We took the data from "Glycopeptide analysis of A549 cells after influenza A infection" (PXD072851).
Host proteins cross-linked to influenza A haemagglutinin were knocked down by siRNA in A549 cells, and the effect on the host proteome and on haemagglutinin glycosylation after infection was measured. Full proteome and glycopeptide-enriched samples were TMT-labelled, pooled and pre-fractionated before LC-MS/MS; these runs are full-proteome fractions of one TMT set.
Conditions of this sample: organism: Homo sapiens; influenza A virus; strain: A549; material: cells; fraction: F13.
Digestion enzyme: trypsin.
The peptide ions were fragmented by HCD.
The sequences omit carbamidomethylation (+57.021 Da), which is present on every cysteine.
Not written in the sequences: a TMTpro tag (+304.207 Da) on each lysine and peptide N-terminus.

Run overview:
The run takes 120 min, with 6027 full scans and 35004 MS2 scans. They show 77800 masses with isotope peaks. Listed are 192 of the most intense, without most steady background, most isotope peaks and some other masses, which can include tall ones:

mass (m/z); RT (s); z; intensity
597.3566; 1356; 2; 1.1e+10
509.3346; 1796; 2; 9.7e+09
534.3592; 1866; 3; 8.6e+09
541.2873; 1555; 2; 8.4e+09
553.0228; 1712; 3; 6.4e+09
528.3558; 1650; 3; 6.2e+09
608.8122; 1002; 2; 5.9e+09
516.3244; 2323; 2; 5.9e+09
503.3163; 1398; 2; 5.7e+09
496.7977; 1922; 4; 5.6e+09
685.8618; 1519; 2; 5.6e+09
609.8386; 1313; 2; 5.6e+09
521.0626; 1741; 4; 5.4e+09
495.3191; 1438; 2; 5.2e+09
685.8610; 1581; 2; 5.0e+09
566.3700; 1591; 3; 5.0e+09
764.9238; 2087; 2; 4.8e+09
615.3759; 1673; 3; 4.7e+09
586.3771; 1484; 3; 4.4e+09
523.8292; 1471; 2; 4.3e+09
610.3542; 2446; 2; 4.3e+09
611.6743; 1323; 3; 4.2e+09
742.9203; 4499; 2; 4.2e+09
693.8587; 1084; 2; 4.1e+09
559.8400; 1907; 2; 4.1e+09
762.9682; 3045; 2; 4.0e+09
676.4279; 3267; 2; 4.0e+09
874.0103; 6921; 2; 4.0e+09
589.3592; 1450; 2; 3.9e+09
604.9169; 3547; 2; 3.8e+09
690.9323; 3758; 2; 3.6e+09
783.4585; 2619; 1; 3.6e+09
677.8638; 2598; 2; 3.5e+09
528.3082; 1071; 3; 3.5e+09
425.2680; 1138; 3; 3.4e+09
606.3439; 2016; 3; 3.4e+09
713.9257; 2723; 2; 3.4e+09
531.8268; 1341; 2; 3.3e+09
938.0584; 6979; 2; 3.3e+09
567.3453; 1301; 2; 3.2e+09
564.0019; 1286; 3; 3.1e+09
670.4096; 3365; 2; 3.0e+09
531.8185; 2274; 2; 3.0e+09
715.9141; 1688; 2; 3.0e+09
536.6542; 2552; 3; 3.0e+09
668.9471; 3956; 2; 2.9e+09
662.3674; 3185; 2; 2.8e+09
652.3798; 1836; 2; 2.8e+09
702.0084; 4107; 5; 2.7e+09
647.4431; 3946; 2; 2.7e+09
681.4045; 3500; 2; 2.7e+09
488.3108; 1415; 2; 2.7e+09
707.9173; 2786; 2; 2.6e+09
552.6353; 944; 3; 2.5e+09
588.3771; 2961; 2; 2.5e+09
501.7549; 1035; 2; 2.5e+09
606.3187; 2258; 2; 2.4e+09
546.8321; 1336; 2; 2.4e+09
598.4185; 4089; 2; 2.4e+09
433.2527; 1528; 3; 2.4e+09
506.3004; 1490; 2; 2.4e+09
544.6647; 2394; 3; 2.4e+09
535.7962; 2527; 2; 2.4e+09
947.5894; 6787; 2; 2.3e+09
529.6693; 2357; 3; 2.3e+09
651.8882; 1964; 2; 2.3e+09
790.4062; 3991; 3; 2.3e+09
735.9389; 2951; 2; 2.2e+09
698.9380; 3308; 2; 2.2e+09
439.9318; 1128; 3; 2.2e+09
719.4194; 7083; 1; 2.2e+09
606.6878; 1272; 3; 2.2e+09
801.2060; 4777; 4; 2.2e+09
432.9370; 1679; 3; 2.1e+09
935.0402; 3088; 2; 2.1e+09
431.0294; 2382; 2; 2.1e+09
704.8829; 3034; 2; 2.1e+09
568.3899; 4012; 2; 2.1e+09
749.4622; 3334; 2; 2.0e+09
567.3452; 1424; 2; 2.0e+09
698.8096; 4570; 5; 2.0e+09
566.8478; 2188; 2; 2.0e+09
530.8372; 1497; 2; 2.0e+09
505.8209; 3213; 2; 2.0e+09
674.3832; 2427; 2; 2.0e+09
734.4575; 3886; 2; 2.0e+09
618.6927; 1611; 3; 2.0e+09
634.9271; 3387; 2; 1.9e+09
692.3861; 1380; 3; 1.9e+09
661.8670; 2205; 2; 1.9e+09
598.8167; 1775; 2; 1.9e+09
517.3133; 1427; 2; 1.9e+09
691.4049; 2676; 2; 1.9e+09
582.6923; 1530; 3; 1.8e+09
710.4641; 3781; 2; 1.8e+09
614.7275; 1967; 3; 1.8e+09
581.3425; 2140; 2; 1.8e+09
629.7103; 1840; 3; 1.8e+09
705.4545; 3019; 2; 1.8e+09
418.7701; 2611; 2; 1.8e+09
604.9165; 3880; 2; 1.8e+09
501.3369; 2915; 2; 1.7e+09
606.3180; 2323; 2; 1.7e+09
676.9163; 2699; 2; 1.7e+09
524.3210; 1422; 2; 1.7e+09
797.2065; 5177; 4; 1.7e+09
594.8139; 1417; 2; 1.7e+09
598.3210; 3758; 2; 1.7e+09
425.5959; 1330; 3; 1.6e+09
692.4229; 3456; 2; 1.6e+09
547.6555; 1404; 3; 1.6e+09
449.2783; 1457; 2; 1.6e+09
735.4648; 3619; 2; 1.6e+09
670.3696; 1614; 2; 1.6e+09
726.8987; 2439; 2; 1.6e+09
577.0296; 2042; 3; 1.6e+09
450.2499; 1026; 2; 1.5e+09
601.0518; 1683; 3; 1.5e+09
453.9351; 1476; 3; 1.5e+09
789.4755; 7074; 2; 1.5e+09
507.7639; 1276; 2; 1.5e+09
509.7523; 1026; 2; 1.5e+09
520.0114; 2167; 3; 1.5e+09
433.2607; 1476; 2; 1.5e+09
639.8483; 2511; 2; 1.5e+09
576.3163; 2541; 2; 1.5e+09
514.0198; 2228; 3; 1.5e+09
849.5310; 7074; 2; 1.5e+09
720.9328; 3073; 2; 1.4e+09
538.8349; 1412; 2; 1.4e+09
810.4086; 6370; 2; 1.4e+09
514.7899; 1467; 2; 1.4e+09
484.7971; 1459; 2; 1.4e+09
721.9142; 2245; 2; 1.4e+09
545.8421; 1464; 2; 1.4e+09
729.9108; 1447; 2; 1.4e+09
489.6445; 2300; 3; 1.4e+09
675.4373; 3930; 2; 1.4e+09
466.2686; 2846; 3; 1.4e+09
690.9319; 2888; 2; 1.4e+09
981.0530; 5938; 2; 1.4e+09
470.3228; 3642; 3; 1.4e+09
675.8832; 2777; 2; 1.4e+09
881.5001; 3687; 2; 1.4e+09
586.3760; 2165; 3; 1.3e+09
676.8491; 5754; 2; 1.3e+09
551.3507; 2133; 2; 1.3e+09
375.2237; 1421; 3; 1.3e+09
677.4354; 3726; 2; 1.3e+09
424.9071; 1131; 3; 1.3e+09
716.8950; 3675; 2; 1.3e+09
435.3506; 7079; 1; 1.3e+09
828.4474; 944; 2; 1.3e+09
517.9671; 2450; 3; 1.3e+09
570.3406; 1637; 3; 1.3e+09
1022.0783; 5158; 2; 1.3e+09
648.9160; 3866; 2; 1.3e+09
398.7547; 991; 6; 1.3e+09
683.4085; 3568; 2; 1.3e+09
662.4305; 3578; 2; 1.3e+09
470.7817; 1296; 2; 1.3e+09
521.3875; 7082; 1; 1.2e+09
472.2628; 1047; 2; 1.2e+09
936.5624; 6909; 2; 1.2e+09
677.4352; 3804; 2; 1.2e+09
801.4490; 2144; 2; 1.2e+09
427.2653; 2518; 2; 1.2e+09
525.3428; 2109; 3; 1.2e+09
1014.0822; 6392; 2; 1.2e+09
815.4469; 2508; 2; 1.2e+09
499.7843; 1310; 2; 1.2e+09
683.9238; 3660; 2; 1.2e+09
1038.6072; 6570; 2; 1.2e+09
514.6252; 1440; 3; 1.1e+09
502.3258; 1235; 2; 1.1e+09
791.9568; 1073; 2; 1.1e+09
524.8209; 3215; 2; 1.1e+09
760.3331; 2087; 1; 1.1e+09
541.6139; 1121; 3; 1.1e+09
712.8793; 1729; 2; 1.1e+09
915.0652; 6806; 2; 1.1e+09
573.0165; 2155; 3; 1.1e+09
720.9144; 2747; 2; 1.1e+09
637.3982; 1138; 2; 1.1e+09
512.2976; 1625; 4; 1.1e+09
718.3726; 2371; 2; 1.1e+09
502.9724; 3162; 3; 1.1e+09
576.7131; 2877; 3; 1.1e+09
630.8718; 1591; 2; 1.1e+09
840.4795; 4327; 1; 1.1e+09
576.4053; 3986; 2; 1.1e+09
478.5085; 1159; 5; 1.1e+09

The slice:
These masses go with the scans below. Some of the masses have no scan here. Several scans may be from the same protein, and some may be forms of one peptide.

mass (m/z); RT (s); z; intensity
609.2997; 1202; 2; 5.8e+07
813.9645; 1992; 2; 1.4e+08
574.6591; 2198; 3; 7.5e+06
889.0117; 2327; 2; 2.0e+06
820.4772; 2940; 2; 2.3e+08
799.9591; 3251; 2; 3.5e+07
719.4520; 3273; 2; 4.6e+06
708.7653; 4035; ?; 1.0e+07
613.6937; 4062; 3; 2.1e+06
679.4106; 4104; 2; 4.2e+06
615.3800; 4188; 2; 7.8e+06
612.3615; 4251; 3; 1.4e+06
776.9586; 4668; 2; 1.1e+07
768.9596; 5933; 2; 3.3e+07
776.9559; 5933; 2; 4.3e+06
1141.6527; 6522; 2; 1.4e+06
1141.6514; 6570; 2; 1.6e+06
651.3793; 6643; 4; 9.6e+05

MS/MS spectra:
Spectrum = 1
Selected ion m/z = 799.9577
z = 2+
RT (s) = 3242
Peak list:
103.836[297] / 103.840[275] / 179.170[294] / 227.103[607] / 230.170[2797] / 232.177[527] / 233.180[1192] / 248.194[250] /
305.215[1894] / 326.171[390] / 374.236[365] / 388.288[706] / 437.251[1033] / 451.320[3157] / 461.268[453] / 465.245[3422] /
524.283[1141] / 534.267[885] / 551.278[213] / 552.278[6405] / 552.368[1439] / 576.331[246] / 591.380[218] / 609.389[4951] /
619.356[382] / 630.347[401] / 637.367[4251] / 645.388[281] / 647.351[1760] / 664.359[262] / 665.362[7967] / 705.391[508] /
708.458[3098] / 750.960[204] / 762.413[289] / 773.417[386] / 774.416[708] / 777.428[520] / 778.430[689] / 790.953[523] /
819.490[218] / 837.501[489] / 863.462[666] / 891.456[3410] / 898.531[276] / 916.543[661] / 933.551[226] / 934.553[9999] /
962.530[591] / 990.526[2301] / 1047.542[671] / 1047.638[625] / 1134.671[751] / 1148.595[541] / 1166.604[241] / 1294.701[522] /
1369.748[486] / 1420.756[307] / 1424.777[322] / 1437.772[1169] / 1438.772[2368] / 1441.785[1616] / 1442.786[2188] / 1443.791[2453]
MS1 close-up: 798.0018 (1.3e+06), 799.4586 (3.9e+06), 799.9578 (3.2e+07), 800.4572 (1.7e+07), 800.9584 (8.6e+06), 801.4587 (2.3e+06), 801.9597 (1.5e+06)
Assigned peaks:
- 451.32: y1 +K
- 552.37: y2 +T
- 609.39: y3 +G
- 708.46: y4 +V
- 837.50: y5 +E
- 934.55: y6 +P
- 1047.64: y7 +L
- 1134.67: y8 +S
- 465.25: b1 +C
- 552.28: b2 +S
- 665.36: b3 +L
- 762.41: b4 +P
- 891.46: b5 +E
- 990.53: b6 +V
- 1047.54: b7 +G
- 1148.60: b8 +T
- 591.38: y3-H2O
- 819.49: y5-H2O
- 916.54: y6-H2O
- 534.27: b2-H2O
- 647.35: b3-H2O
- 437.25: a1
- 524.28: a2
- 637.37: a3
- 863.46: a5
- 962.53: a6
- 790.95: parent-H2O 2+
- 227.10: internal PE
- 326.17: internal PEV
- 305.22: whole tag
Likeliest peptide: CSLPEVGTK (prob. 99%)
Protein: Glycine cleavage system H protein, mitochondrial (GCSH, P23434)

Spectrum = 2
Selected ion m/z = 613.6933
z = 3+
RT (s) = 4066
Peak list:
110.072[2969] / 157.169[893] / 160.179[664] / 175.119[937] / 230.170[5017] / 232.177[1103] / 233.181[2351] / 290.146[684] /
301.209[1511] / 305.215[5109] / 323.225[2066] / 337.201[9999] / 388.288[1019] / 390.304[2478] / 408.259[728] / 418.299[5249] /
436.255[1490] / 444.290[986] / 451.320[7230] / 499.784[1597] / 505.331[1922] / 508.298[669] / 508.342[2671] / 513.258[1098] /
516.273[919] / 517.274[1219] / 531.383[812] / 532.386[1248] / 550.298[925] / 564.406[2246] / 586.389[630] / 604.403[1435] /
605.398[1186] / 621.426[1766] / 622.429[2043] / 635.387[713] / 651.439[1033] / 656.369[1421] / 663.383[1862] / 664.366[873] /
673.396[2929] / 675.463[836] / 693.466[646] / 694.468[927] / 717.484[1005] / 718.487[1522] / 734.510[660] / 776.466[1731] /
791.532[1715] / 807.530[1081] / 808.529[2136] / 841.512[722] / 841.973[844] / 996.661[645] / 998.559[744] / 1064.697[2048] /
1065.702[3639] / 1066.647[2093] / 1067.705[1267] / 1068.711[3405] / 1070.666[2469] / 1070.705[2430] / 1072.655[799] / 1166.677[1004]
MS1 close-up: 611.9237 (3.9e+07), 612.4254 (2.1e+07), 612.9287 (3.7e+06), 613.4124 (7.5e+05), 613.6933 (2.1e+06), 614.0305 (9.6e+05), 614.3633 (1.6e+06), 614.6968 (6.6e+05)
Assigned peaks:
- 451.32: y1 +K
- 564.41: y2 +L
- 651.44: y3 +S
- 841.51: y4 +W[+3.9949]
- 1166.68: y7 +PID
- 673.40: b3 +RPD
- 337.20: b3 2+
- 998.56: b6 +PID
- 499.78: b6 2+
- 656.37: b3-NH3
- 305.22: whole tag
Likeliest peptide: RPDPIDW[+3.9949]SLK (prob. 90%)
Protein: Glycine amidinotransferase, mitochondrial (GATM, P50440)

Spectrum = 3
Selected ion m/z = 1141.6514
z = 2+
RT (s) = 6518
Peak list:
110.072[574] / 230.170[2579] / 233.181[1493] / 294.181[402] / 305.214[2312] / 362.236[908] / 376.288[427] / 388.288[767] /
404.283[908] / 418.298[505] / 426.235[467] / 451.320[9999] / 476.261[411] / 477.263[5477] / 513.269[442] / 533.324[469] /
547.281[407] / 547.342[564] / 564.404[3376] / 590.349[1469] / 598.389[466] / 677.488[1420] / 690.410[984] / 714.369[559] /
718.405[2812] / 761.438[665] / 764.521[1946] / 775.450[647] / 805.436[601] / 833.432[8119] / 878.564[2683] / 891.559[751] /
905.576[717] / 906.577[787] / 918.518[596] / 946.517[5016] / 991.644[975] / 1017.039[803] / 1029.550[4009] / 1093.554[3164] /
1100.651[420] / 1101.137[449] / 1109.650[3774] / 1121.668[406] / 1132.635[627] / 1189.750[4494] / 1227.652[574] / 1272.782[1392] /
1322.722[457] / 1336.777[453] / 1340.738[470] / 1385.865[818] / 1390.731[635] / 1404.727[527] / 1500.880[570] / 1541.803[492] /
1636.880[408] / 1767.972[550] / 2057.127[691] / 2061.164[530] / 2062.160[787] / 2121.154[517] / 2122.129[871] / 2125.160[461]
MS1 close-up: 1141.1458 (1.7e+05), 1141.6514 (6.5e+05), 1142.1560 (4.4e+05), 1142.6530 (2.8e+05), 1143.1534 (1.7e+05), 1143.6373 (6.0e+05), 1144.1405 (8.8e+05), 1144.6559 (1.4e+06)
Assigned peaks:
- 451.32: y1 +K
- 564.40: y2 +I
- 677.49: y3 +L
- 764.52: y4 +S
- 878.56: y5 +N
- 991.64: y6 +I
- 1189.75: y8 +PT
- 1336.78: y9 +M[+15.9949]
- 362.24: b1 +G
- 477.26: b2 +D
- 590.35: b3 +L
- 718.41: b4 +Q
- 833.43: b5 +D
- 946.52: b6 +L
- 1093.55: b7 +M[+15.9949]
- 1404.73: b10 +PTI
- 1272.78: y9-CH4SO
- 1385.87: y10-CH4SO
- 1029.55: b7-CH4SO
- 1227.65: b9-CH4SO
- 1340.74: b10-CH4SO
- 1767.97: b14-CH4SO
- 690.41: a4
- 805.44: a5
- 918.52: a6
- 1109.65: parent-CH4SO 2+
- 1132.64: parent-H2O 2+
- 426.24: internal PTIN
- 513.27: internal PTINS
- 305.21: whole tag
Likeliest peptide: GDLQDLM[+15.9949]PTINSLIK (prob. 99%)
Protein: eIF-2-alpha kinase GCN2 (EIF2AK4, Q9P2K8)

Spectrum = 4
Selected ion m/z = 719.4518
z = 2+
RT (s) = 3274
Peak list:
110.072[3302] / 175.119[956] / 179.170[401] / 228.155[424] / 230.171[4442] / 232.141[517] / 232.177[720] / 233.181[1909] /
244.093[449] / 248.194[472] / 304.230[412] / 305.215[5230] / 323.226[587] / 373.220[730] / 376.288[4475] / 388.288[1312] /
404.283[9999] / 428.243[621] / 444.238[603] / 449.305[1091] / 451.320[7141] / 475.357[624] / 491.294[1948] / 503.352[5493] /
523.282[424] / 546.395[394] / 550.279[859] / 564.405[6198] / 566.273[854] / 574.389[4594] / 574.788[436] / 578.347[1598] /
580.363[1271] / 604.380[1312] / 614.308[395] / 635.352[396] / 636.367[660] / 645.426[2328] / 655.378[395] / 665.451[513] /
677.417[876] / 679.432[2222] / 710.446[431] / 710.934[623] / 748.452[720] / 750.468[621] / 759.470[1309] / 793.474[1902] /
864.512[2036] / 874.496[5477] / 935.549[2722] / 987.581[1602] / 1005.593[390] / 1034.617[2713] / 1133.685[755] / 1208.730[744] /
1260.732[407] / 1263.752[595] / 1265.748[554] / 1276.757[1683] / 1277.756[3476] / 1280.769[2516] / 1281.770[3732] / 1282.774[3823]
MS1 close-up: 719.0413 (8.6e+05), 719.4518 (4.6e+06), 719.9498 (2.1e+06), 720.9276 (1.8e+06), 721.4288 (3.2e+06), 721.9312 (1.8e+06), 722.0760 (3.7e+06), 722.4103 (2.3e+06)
Assigned peaks:
- 451.32: y1 +K
- 564.41: y2 +L
- 679.43: y3 +D
- 793.47: y4 +N
- 864.51: y5 +A
- 935.55: y6 +A
- 1034.62: y7 +V
- 404.28: b1 +V
- 503.35: b2 +V
- 574.39: b3 +A
- 645.43: b4 +A
- 759.47: b5 +N
- 874.50: b6 +D
- 987.58: b7 +L
- 376.29: a1
- 475.36: a2
- 546.40: a3
- 710.45: parent-H2O 2+
- 710.93: parent-NH3 2+
- 305.22: whole tag
Likeliest peptide: VVAANDLK (prob. 99%)
Protein: Protein unc-13 homolog A (UNC13A, Q9UPW8) (or a close relative)

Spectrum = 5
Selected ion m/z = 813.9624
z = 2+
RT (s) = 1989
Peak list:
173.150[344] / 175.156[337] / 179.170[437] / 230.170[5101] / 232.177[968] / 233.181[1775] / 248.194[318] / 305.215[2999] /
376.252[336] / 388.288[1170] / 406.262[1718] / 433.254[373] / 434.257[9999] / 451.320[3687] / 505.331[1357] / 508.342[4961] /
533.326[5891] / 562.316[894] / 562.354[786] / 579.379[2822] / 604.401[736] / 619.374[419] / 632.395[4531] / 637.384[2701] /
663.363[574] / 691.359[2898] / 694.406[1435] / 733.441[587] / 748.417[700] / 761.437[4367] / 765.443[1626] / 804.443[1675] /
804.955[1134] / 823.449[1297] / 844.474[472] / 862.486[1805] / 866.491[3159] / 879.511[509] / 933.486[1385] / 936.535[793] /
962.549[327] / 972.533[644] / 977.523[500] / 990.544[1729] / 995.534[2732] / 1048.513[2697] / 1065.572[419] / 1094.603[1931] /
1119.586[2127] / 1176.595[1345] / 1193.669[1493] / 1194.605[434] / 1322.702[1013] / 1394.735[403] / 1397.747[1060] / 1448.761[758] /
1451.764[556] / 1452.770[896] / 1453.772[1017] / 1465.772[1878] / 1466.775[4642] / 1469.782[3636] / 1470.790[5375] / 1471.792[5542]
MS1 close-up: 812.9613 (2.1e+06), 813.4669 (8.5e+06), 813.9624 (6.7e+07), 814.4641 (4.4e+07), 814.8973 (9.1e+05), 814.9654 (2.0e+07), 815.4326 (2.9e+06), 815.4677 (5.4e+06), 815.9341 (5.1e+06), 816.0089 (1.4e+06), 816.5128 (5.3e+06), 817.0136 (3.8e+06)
Assigned peaks:
- 451.32: y1 +K
- 508.34: y2 +G
- 637.38: y3 +E
- 765.44: y4 +Q
- 866.49: y5 +T
- 995.53: y6 +E
- 1094.60: y7 +V
- 1193.67: y8 +V
- 434.26: b1 +E
- 533.33: b2 +V
- 632.40: b3 +V
- 761.44: b4 +E
- 862.49: b5 +T
- 990.54: b6 +Q
- 1119.59: b7 +E
- 619.37: y3-H2O
- 748.42: y4-NH3
- 977.52: y6-H2O
- 844.47: b5-H2O
- 972.53: b6-H2O
- 406.26: a1
- 505.33: a2
- 604.40: a3
- 733.44: a4
- 962.55: a6
- 804.96: parent-H2O 2+
- 305.22: whole tag
Likeliest peptide: EVVETQEGK (prob. 99%)
Protein: Large ribosomal subunit protein mL66 (MRPS18A, Q9NVS2)
Apparently also in the isolation window: EQEIEDQK, charge 2, m/z 813.94; its peaks: b2 562.32, y2 579.38, b3 691.36, y3 694.41, b4 804.44, y4 823.45, b5 933.49, y5 936.54, b6 1048.51, y6 1065.57

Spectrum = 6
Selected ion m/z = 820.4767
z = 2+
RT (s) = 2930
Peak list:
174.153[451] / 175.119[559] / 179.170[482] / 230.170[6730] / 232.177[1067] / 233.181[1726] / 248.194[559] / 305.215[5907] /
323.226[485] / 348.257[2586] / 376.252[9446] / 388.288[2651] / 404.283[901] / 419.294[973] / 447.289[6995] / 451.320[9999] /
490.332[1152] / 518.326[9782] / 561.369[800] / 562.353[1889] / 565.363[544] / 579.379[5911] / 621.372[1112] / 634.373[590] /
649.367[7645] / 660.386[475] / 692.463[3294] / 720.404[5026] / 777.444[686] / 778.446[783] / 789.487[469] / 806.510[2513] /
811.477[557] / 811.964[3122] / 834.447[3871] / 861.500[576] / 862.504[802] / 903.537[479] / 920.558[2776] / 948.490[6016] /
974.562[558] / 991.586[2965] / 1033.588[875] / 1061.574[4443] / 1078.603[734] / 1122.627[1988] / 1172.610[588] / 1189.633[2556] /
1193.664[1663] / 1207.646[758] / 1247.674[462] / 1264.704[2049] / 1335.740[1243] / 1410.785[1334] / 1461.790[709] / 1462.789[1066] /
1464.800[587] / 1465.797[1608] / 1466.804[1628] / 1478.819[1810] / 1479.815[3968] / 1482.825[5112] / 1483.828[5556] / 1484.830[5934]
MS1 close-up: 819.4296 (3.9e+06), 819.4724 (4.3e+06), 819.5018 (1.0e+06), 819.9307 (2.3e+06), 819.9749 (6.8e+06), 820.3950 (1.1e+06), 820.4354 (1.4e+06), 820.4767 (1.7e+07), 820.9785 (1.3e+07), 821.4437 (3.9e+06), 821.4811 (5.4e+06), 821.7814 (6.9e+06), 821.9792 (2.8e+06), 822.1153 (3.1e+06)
Assigned peaks:
- 451.32: y1 +K
- 579.38: y2 +Q
- 692.46: y3 +L
- 806.51: y4 +N
- 991.59: y6 +AN
- 1122.63: y7 +M
- 1193.66: y8 +A
- 1264.70: y9 +A
- 376.25: b1 +A
- 447.29: b2 +A
- 518.33: b3 +A
- 649.37: b4 +M
- 720.40: b5 +A
- 834.45: b6 +N
- 948.49: b7 +N
- 1061.57: b8 +L
- 1189.63: b9 +Q
- 561.37: y2-H2O
- 562.35: y2-NH3
- 789.49: y4-NH3
- 974.56: y6-NH3
- 1247.67: y9-NH3
- 1172.61: b9-NH3
- 348.26: a1
- 419.29: a2
- 490.33: a3
- 621.37: a4
- 811.48: parent-H2O 2+
- 811.96: parent-NH3 2+
- 305.22: whole tag
Likeliest peptide: AAAMANNLQK (prob. 99%)
Protein: RNA-binding protein 39 (RBM39, Q14498)

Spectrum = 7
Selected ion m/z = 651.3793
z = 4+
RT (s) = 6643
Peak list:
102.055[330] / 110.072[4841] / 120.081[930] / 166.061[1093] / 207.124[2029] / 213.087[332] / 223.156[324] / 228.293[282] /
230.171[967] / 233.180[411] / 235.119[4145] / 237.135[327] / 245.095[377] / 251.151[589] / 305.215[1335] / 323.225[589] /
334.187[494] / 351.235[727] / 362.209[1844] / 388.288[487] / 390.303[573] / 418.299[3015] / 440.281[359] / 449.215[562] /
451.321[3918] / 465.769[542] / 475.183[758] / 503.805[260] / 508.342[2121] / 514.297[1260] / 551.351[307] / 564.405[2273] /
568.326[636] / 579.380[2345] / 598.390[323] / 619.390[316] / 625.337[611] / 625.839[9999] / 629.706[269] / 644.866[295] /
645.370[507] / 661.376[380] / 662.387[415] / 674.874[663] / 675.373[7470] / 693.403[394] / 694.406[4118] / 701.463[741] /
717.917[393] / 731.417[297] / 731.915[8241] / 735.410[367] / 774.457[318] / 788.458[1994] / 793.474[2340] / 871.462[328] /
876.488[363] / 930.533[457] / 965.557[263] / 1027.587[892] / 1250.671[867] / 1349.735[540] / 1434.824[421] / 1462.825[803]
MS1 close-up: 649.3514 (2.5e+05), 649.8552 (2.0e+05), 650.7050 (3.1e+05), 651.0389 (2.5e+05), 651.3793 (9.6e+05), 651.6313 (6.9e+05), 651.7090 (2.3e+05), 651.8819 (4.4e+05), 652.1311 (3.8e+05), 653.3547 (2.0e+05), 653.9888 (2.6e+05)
Assigned peaks:
- 451.32: y1 +K
- 508.34: y2 +G
- 579.38: y3 +A
- 694.41: y4 +D
- 793.47: y5 +V
- 930.53: y6 +H
- 465.77: y6 2+
- 1027.59: y7 +P
- 514.30: y7 2+
- 362.21: b3 2+ +RFD
- 503.81: b6 2+ +LGL
- 568.33: b7 2+ +E
- 1250.67: b8 +D
- 625.84: b8 2+
- 1349.74: b9 +V
- 675.37: b9 2+
- 1462.83: b10 +L
- 731.92: b10 2+
- 788.46: b11 2+ +I
- 876.49: b5-NH3
- 1434.82: a10
- 207.12: internal PH-CO
- 235.12: internal PH
- 237.14: internal HV
- 334.19: internal PHV
- 449.22: internal PHVD
- 102.06: imm(E)
- 110.07: imm(H)
- 120.08: imm(F)
- 305.22: whole tag
Likeliest peptide: RFDLGLEDVLIPHVDAGK (prob. 99%)
Protein: Mannosyl-oligosaccharide 1,2-alpha-mannosidase IB (MAN1A2, O60476)

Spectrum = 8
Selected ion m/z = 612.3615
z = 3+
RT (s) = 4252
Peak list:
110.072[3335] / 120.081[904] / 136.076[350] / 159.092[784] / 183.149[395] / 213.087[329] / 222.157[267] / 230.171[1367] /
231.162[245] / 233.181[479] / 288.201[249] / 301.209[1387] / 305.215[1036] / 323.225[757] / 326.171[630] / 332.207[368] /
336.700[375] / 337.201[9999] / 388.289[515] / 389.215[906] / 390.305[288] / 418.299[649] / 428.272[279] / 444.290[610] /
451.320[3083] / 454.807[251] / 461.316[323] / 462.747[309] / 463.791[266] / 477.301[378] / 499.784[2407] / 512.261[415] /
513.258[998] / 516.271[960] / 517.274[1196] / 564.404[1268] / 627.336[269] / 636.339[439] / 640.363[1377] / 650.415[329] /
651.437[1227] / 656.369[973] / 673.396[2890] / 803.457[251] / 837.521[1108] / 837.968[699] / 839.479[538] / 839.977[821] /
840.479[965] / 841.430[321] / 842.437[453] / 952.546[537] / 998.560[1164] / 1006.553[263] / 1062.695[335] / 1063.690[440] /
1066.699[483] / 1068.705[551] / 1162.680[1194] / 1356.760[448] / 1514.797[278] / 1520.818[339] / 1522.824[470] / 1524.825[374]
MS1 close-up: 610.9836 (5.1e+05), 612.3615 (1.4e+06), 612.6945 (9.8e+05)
Relative to scan 2, this peptide measures about 4.00 Da lighter. Shared peaks include that scan's b3, b3 2+, b6, b6 2+, y1, y2 and y3. Moved by the same mass: that scan's y4 to 837.52, y7 to 1162.68.
Assigned peaks:
- 451.32: y1 +K
- 564.40: y2 +L
- 651.44: y3 +S
- 837.52: y4 +W
- 952.55: y5 +D
- 1162.68: y7 +PI
- 461.32: b1 +R
- 231.16: b1 2+
- 673.40: b3 +PD
- 337.20: b3 2+
- 998.56: b6 +PID
- 499.78: b6 2+
- 636.34: b8 2+ +WS
- 1356.76: y9-H2O
- 656.37: b3-NH3
- 627.34: b8-H2O 2+
- 213.09: internal PD
- 326.17: internal DPI
- 159.09: imm(W)
- 305.22: whole tag
Likeliest peptide: RPDPIDWSLK (prob. 99%)
Protein: Glycine amidinotransferase, mitochondrial (GATM, P50440)

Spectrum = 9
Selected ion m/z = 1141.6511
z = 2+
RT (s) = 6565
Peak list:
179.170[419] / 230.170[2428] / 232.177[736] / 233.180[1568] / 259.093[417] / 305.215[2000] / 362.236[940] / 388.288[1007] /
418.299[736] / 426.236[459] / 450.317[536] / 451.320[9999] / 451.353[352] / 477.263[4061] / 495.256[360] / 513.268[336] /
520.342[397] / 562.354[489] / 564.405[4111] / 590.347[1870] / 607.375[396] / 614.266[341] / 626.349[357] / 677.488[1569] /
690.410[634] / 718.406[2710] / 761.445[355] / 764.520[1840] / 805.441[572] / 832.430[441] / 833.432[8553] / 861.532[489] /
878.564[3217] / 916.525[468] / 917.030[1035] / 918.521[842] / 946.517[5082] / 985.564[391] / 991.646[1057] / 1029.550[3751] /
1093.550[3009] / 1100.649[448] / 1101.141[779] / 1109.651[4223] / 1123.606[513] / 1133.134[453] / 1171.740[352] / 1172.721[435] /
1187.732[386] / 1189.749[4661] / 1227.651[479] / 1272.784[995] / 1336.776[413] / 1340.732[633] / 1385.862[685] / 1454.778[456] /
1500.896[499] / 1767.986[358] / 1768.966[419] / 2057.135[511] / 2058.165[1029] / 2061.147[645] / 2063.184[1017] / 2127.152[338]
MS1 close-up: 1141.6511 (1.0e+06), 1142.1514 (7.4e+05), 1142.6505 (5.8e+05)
The same precursor as scan 3. Recurring here: that scan's y1, y2, y3, y4, y5, y6, y8 and y9.
Assigned peaks:
- 451.32: y1 +K
- 564.41: y2 +I
- 677.49: y3 +L
- 764.52: y4 +S
- 878.56: y5 +N
- 991.65: y6 +I
- 1189.75: y8 +PT
- 1336.78: y9 +M[+15.9949]
- 362.24: b1 +G
- 477.26: b2 +D
- 590.35: b3 +L
- 718.41: b4 +Q
- 833.43: b5 +D
- 946.52: b6 +L
- 1093.55: b7 +M[+15.9949]
- 861.53: y5-NH3
- 1171.74: y8-H2O
- 1172.72: y8-NH3
- 1272.78: y9-CH4SO
- 1385.86: y10-CH4SO
- 1500.90: y11-CH4SO
- 1029.55: b7-CH4SO
- 1227.65: b9-CH4SO
- 1340.73: b10-CH4SO
- 1454.78: b11-CH4SO
- 1767.99: b14-CH4SO
- 562.35: a3
- 690.41: a4
- 805.44: a5
- 918.52: a6
- 1109.65: parent-CH4SO 2+
- 1133.13: parent-NH3 2+
- 426.24: internal PTIN
- 513.27: internal PTINS
- 626.35: internal PTINSL
- 305.22: whole tag
Likeliest peptide: GDLQDLM[+15.9949]PTINSLIK (prob. 99%)
Protein: eIF-2-alpha kinase GCN2 (EIF2AK4, Q9P2K8)

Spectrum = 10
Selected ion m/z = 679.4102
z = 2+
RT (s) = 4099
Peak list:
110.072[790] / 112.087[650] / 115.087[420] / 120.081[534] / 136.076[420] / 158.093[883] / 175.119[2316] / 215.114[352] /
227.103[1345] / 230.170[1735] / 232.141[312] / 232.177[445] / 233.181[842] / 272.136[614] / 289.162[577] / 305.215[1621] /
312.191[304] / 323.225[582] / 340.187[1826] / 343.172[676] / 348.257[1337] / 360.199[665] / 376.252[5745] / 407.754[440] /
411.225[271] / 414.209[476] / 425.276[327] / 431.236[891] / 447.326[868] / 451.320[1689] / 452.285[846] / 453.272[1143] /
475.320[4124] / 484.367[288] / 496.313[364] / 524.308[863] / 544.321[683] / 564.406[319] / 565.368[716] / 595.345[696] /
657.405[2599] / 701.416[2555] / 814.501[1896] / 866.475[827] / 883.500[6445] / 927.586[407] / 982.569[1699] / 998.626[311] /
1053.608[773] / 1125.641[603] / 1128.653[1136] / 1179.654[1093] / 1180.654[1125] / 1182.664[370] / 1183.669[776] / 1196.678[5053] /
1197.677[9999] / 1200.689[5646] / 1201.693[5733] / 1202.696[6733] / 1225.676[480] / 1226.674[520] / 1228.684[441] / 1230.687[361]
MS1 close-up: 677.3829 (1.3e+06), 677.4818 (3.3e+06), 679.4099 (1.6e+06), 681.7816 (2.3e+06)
Assigned peaks:
- 175.12: y1 +R
- 232.14: y2 +G
- 289.16: y3 +G
- 360.20: y4 +A
- 431.24: y5 +A
- 544.32: y6 +L
- 657.41: y7 +I
- 883.50: y9 +PE
- 982.57: y10 +V
- 376.25: b1 +A
- 475.32: b2 +V
- 701.42: b4 +PE
- 814.50: b5 +I
- 927.59: b6 +L
- 998.63: b7 +A
- 158.09: y1-NH3
- 215.11: y2-NH3
- 272.14: y3-NH3
- 343.17: y4-NH3
- 414.21: y5-NH3
- 866.48: y9-NH3
- 348.26: a1
- 447.33: a2
- 340.19: internal PEI
- 453.27: internal PEIL
- 524.31: internal PEILA
- 595.35: internal PEILAA
- 112.09: imm(R-NH3)
- 305.22: whole tag
Likeliest peptide: AVPEILAAGGR (prob. 99%)
Protein: eIF-2-alpha kinase GCN2 (EIF2AK4, Q9P2K8)

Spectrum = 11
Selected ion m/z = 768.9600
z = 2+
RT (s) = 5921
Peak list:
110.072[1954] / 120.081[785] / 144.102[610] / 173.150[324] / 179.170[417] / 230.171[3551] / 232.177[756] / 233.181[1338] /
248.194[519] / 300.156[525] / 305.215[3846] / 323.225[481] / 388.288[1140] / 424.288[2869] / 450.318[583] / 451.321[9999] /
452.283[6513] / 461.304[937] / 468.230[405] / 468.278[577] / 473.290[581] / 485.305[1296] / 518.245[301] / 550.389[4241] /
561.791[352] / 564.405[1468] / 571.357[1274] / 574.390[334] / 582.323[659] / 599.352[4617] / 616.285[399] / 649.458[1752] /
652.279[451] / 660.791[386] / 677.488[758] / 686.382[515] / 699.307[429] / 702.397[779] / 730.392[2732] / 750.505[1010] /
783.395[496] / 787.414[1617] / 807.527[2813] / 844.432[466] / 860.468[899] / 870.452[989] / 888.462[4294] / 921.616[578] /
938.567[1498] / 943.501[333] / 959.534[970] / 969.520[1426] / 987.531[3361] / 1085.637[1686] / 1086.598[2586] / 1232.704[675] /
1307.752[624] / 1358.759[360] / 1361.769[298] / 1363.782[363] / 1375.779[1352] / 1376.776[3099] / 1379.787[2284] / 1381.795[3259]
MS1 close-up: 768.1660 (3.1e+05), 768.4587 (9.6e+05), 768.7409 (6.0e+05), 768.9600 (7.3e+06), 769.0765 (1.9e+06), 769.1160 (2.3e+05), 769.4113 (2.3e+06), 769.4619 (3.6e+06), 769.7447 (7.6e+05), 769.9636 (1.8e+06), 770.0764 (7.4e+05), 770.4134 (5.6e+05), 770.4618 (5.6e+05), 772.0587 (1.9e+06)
Assigned peaks:
- 451.32: y1 +K
- 550.39: y2 +V
- 649.46: y3 +V
- 750.51: y4 +T
- 807.53: y5 +G
- 938.57: y6 +M
- 1085.64: y7 +F
- 452.28: b1 +F
- 599.35: b2 +F
- 730.39: b3 +M
- 787.41: b4 +G
- 888.46: b5 +T
- 987.53: b6 +V
- 1086.60: b7 +V
- 870.45: b5-H2O
- 969.52: b6-H2O
- 424.29: a1
- 571.36: a2
- 702.40: a3
- 860.47: a5
- 959.53: a6
- 120.08: imm(F)
- 305.22: whole tag
Likeliest peptide: FFMGTVVK (prob. 99%)
Protein: Cytosolic phospholipase A2 (PLA2G4A, P47712)

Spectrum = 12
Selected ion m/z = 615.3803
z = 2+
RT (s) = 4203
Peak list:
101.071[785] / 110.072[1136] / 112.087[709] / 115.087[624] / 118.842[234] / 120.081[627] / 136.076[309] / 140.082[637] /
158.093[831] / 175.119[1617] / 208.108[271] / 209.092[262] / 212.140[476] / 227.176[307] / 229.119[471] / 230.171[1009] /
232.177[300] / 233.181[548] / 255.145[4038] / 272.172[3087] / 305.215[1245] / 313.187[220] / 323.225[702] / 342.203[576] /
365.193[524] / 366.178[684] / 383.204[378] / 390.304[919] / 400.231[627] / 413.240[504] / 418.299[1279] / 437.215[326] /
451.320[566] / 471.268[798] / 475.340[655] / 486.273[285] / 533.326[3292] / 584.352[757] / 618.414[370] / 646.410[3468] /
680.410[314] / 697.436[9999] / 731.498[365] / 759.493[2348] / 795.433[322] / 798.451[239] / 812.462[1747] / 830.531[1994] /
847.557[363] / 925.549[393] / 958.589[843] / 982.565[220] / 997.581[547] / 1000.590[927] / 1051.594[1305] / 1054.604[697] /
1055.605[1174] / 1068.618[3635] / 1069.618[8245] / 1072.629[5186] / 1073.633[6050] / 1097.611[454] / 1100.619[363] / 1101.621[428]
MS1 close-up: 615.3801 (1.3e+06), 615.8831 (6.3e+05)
Assigned peaks:
- 175.12: y1 +R
- 272.17: y2 +P
- 400.23: y3 +Q
- 471.27: y4 +A
- 584.35: y5 +L
- 697.44: y6 +L
- 812.46: y7 +D
- 418.30: b1 +I
- 533.33: b2 +D
- 646.41: b3 +L
- 759.49: b4 +L
- 830.53: b5 +A
- 958.59: b6 +Q
- 158.09: y1-NH3
- 255.15: y2-NH3
- 383.20: y3-NH3
- 680.41: y6-NH3
- 795.43: y7-NH3
- 390.30: a1
- 618.41: a3
- 731.50: a4
- 227.18: internal LL
- 229.12: internal DL
- 313.19: internal LAQ
- 342.20: internal DLL
- 413.24: internal DLLA
- 101.07: imm(Q)
- 112.09: imm(R-NH3)
- 305.22: whole tag
Likeliest peptide: IDLLAQPR (prob. 99%)
Protein: Centrosomal protein of 170 kDa (CEP170, Q5SW79)

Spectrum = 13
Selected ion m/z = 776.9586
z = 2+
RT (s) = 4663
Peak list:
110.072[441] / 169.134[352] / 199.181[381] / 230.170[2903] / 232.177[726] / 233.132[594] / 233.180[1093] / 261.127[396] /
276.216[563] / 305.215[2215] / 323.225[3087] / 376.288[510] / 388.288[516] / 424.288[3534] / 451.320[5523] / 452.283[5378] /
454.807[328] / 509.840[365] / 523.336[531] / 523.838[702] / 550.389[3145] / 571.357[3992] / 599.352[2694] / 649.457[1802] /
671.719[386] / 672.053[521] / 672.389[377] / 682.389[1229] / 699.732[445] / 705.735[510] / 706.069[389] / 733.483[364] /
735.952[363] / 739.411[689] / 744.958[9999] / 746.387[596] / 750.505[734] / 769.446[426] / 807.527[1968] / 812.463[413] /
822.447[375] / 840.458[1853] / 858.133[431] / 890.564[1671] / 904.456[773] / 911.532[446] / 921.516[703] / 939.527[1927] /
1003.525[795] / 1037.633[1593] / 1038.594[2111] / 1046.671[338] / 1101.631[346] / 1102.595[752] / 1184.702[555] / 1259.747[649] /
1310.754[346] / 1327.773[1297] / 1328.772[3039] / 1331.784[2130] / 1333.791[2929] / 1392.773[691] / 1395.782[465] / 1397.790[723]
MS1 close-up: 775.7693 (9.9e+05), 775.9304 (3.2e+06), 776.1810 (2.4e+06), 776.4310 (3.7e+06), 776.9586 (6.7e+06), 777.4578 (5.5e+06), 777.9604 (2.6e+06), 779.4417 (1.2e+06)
Relative to scan 11, this peptide measures about 16.00 Da heavier. Recurring here: that scan's b1, b2, y1, y2, y3, y4 and y5. Shifted by that mass: scan 11's b3 to 746.39, b5 to 904.46, b6 to 1003.53, b7 to 1102.60, y7 to 1101.63.
Assigned peaks:
- 451.32: y1 +K
- 550.39: y2 +V
- 649.46: y3 +V
- 750.51: y4 +T
- 807.53: y5 +G
- 1101.63: y7 +FM[+15.9949]
- 452.28: b1 +F
- 599.35: b2 +F
- 746.39: b3 +M[+15.9949]
- 904.46: b5 +GT
- 1003.53: b6 +V
- 1102.60: b7 +V
- 733.48: y4-NH3
- 890.56: y6-CH4SO
- 1037.63: y7-CH4SO
- 682.39: b3-CH4SO
- 739.41: b4-CH4SO
- 840.46: b5-CH4SO
- 939.53: b6-CH4SO
- 1038.59: b7-CH4SO
- 424.29: a1
- 571.36: a2
- 744.96: parent-CH4SO 2+
- 305.22: whole tag
Likeliest peptide: FFM[+15.9949]GTVVK (prob. 99%)
Protein: Cytosolic phospholipase A2 (PLA2G4A, P47712)

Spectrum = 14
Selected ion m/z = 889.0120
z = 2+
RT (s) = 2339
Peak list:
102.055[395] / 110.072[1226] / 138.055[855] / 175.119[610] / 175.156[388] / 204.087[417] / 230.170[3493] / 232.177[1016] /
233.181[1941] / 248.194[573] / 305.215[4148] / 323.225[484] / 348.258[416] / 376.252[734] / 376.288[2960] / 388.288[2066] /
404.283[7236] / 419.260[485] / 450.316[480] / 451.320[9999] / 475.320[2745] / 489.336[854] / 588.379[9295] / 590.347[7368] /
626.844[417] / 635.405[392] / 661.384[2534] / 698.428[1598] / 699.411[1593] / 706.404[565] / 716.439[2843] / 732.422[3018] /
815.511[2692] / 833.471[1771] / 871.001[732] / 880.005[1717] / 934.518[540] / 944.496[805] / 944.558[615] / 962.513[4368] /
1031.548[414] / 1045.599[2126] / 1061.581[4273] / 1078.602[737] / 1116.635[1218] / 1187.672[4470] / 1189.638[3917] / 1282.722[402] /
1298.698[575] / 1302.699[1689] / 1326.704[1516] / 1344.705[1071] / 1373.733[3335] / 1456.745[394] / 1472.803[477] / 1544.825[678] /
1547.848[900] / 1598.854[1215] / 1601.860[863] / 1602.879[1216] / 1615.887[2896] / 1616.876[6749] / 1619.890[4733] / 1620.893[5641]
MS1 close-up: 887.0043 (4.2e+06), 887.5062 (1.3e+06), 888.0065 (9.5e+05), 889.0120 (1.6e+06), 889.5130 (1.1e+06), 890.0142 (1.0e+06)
Assigned peaks:
- 451.32: y1 +K
- 588.38: y2 +H
- 716.44: y3 +Q
- 815.51: y4 +V
- 944.56: y5 +E
- 1045.60: y6 +T
- 1116.64: y7 +A
- 1187.67: y8 +A
- 1302.70: y9 +D
- 1373.73: y10 +A
- 404.28: b1 +V
- 475.32: b2 +A
- 590.35: b3 +D
- 661.38: b4 +A
- 732.42: b5 +A
- 833.47: b6 +T
- 962.51: b7 +E
- 1061.58: b8 +V
- 1189.64: b9 +Q
- 1326.70: b10 +H
- 698.43: y3-H2O
- 699.41: y3-NH3
- 944.50: b7-H2O
- 376.29: a1
- 934.52: a7
- 1298.70: a10
- 880.01: parent-H2O 2+
- 102.06: imm(E)
- 110.07: imm(H)
- 305.22: whole tag
Likeliest peptide: VADAATEVQHK (prob. 99%)
Protein: Centrosomal protein of 170 kDa (CEP170, Q5SW79)

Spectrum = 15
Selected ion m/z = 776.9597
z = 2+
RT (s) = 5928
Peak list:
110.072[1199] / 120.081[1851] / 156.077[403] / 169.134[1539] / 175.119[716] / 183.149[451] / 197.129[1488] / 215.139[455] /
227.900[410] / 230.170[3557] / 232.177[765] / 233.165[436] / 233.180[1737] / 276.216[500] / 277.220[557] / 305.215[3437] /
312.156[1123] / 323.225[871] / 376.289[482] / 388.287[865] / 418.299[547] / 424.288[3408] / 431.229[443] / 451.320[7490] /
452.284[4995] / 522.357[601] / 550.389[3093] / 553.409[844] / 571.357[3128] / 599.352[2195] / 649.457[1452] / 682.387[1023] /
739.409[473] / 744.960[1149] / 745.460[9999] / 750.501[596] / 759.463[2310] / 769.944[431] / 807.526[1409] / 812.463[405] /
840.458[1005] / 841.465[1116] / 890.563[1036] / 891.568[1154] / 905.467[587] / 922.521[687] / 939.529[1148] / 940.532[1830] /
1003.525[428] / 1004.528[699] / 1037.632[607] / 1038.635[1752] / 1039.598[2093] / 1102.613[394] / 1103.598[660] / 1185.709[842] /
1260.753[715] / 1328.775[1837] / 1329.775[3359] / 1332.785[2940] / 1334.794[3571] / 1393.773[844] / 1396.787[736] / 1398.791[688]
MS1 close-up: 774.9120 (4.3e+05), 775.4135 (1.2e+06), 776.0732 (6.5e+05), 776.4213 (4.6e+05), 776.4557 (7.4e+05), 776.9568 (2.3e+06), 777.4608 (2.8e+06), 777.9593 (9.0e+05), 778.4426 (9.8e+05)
The same precursor as scan 13, but 21 min later. Shared peaks include scan 13's b1, b2, b6, y1, y2, y3, y4 and y5.
Assigned peaks:
- 451.32: y1 +K
- 550.39: y2 +V
- 649.46: y3 +V
- 750.50: y4 +T
- 807.53: y5 +G
- 452.28: b1 +F
- 599.35: b2 +F
- 1003.53: b6
- 890.56: y6-CH4SO
- 1037.63: y7-CH4SO
- 682.39: b3-CH4SO
- 739.41: b4-CH4SO
- 840.46: b5-CH4SO
- 939.53: b6-CH4SO
- 424.29: a1
- 571.36: a2
- 744.96: parent-CH4SO 2+
- 120.08: imm(F)
- 305.22: whole tag
- 891.57: y6-CH4SO 13C
Likeliest peptide: FFM[+15.9949]GTVVK (prob. 99%)
Protein: Cytosolic phospholipase A2 (PLA2G4A, P47712)

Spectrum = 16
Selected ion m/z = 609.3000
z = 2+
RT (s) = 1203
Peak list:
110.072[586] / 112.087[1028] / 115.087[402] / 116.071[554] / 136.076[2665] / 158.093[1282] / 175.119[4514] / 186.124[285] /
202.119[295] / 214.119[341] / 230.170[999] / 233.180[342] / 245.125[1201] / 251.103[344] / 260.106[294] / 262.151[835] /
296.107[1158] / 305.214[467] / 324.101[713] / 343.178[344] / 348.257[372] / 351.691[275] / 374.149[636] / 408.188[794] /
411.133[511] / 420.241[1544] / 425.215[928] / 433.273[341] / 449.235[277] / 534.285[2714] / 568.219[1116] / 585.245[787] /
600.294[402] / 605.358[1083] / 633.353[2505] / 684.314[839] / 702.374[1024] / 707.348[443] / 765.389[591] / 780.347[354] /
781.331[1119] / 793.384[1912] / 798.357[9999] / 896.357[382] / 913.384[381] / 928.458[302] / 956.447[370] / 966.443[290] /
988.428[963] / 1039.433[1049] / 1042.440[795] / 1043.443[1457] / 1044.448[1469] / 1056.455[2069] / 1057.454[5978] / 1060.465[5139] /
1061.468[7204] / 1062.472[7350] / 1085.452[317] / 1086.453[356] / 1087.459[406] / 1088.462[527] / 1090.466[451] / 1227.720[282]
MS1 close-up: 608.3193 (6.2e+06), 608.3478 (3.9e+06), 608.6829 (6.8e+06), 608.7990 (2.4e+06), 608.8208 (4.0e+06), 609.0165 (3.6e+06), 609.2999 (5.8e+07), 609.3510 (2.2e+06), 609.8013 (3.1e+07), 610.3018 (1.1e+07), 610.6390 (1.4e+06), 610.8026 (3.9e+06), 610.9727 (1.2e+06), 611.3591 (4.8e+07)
Assigned peaks:
- 175.12: y1 +R
- 262.15: y2 +S
- 425.22: y3 +Y
- 585.25: y4 +C
- 684.31: y5 +V
- 798.36: y6 +N
- 420.24: b1 +D
- 534.29: b2 +N
- 633.35: b3 +V
- 793.38: b4 +C
- 956.45: b5 +Y
- 158.09: y1-NH3
- 245.13: y2-NH3
- 408.19: y3-NH3
- 568.22: y4-NH3
- 780.35: y6-H2O
- 781.33: y6-NH3
- 605.36: a3
- 765.39: a4
- 928.46: a5
- 600.29: parent-H2O 2+
- 186.12: internal NV-CO
- 214.12: internal NV
- 251.10: internal YS
- 260.11: internal VC
- 296.11: internal CY-CO
- 324.10: internal CY
- 374.15: internal NVC
- 411.13: internal CYS
- 112.09: imm(R-NH3)
- 136.08: imm(Y)
- 305.21: whole tag
Likeliest peptide: DNVCYSR (prob. 99%)
Protein: Large ribosomal subunit protein mL66 (MRPS18A, Q9NVS2)

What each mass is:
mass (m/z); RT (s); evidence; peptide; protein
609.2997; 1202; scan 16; DNVCYSR; MRPS18A
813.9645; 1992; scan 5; EVVETQEGK; MRPS18A
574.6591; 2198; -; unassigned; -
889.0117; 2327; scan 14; VADAATEVQHK; CEP170
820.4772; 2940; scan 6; AAAMANNLQK; RBM39
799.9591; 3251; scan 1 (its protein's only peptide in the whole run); CSLPEVGTK; GCSH (rests on one peptide)
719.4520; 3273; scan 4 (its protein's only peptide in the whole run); VVAANDLK; UNC13A (or a close relative) (rests on one peptide)
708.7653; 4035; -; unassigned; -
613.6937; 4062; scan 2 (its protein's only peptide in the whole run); RPDPIDW[+3.9949]SLK; GATM (rests on one peptide)
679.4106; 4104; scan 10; AVPEILAAGGR; EIF2AK4
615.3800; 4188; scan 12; IDLLAQPR; CEP170
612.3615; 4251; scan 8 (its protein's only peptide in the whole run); RPDPIDWSLK; GATM (rests on one peptide)
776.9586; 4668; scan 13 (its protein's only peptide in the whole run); FFM[+15.9949]GTVVK; PLA2G4A (rests on one peptide)
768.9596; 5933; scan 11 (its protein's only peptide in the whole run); FFMGTVVK; PLA2G4A (rests on one peptide)
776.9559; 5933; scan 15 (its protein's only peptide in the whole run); FFM[+15.9949]GTVVK; PLA2G4A (rests on one peptide)
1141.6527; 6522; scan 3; GDLQDLM[+15.9949]PTINSLIK; EIF2AK4
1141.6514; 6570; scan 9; GDLQDLM[+15.9949]PTINSLIK; EIF2AK4
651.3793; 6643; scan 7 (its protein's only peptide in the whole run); RFDLGLEDVLIPHVDAGK; MAN1A2 (rests on one peptide)

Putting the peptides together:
- Scans 3, 9 and 10: 2 peptides of eIF-2-alpha kinase GCN2 (EIF2AK4, Q9P2K8). These scans cover residues 1265-1279 and 1341-1351 of its 1649 residues.
- Scans 5 and 16: 2 peptides of Large ribosomal subunit protein mL66 (MRPS18A, Q9NVS2). These scans cover residues 37-45 and 183-189 of its 196 residues.
- Scans 12 and 14: 2 peptides of Centrosomal protein of 170 kDa (CEP170, Q5SW79). These scans cover residues 143-153 and 1147-1154 of its 1584 residues.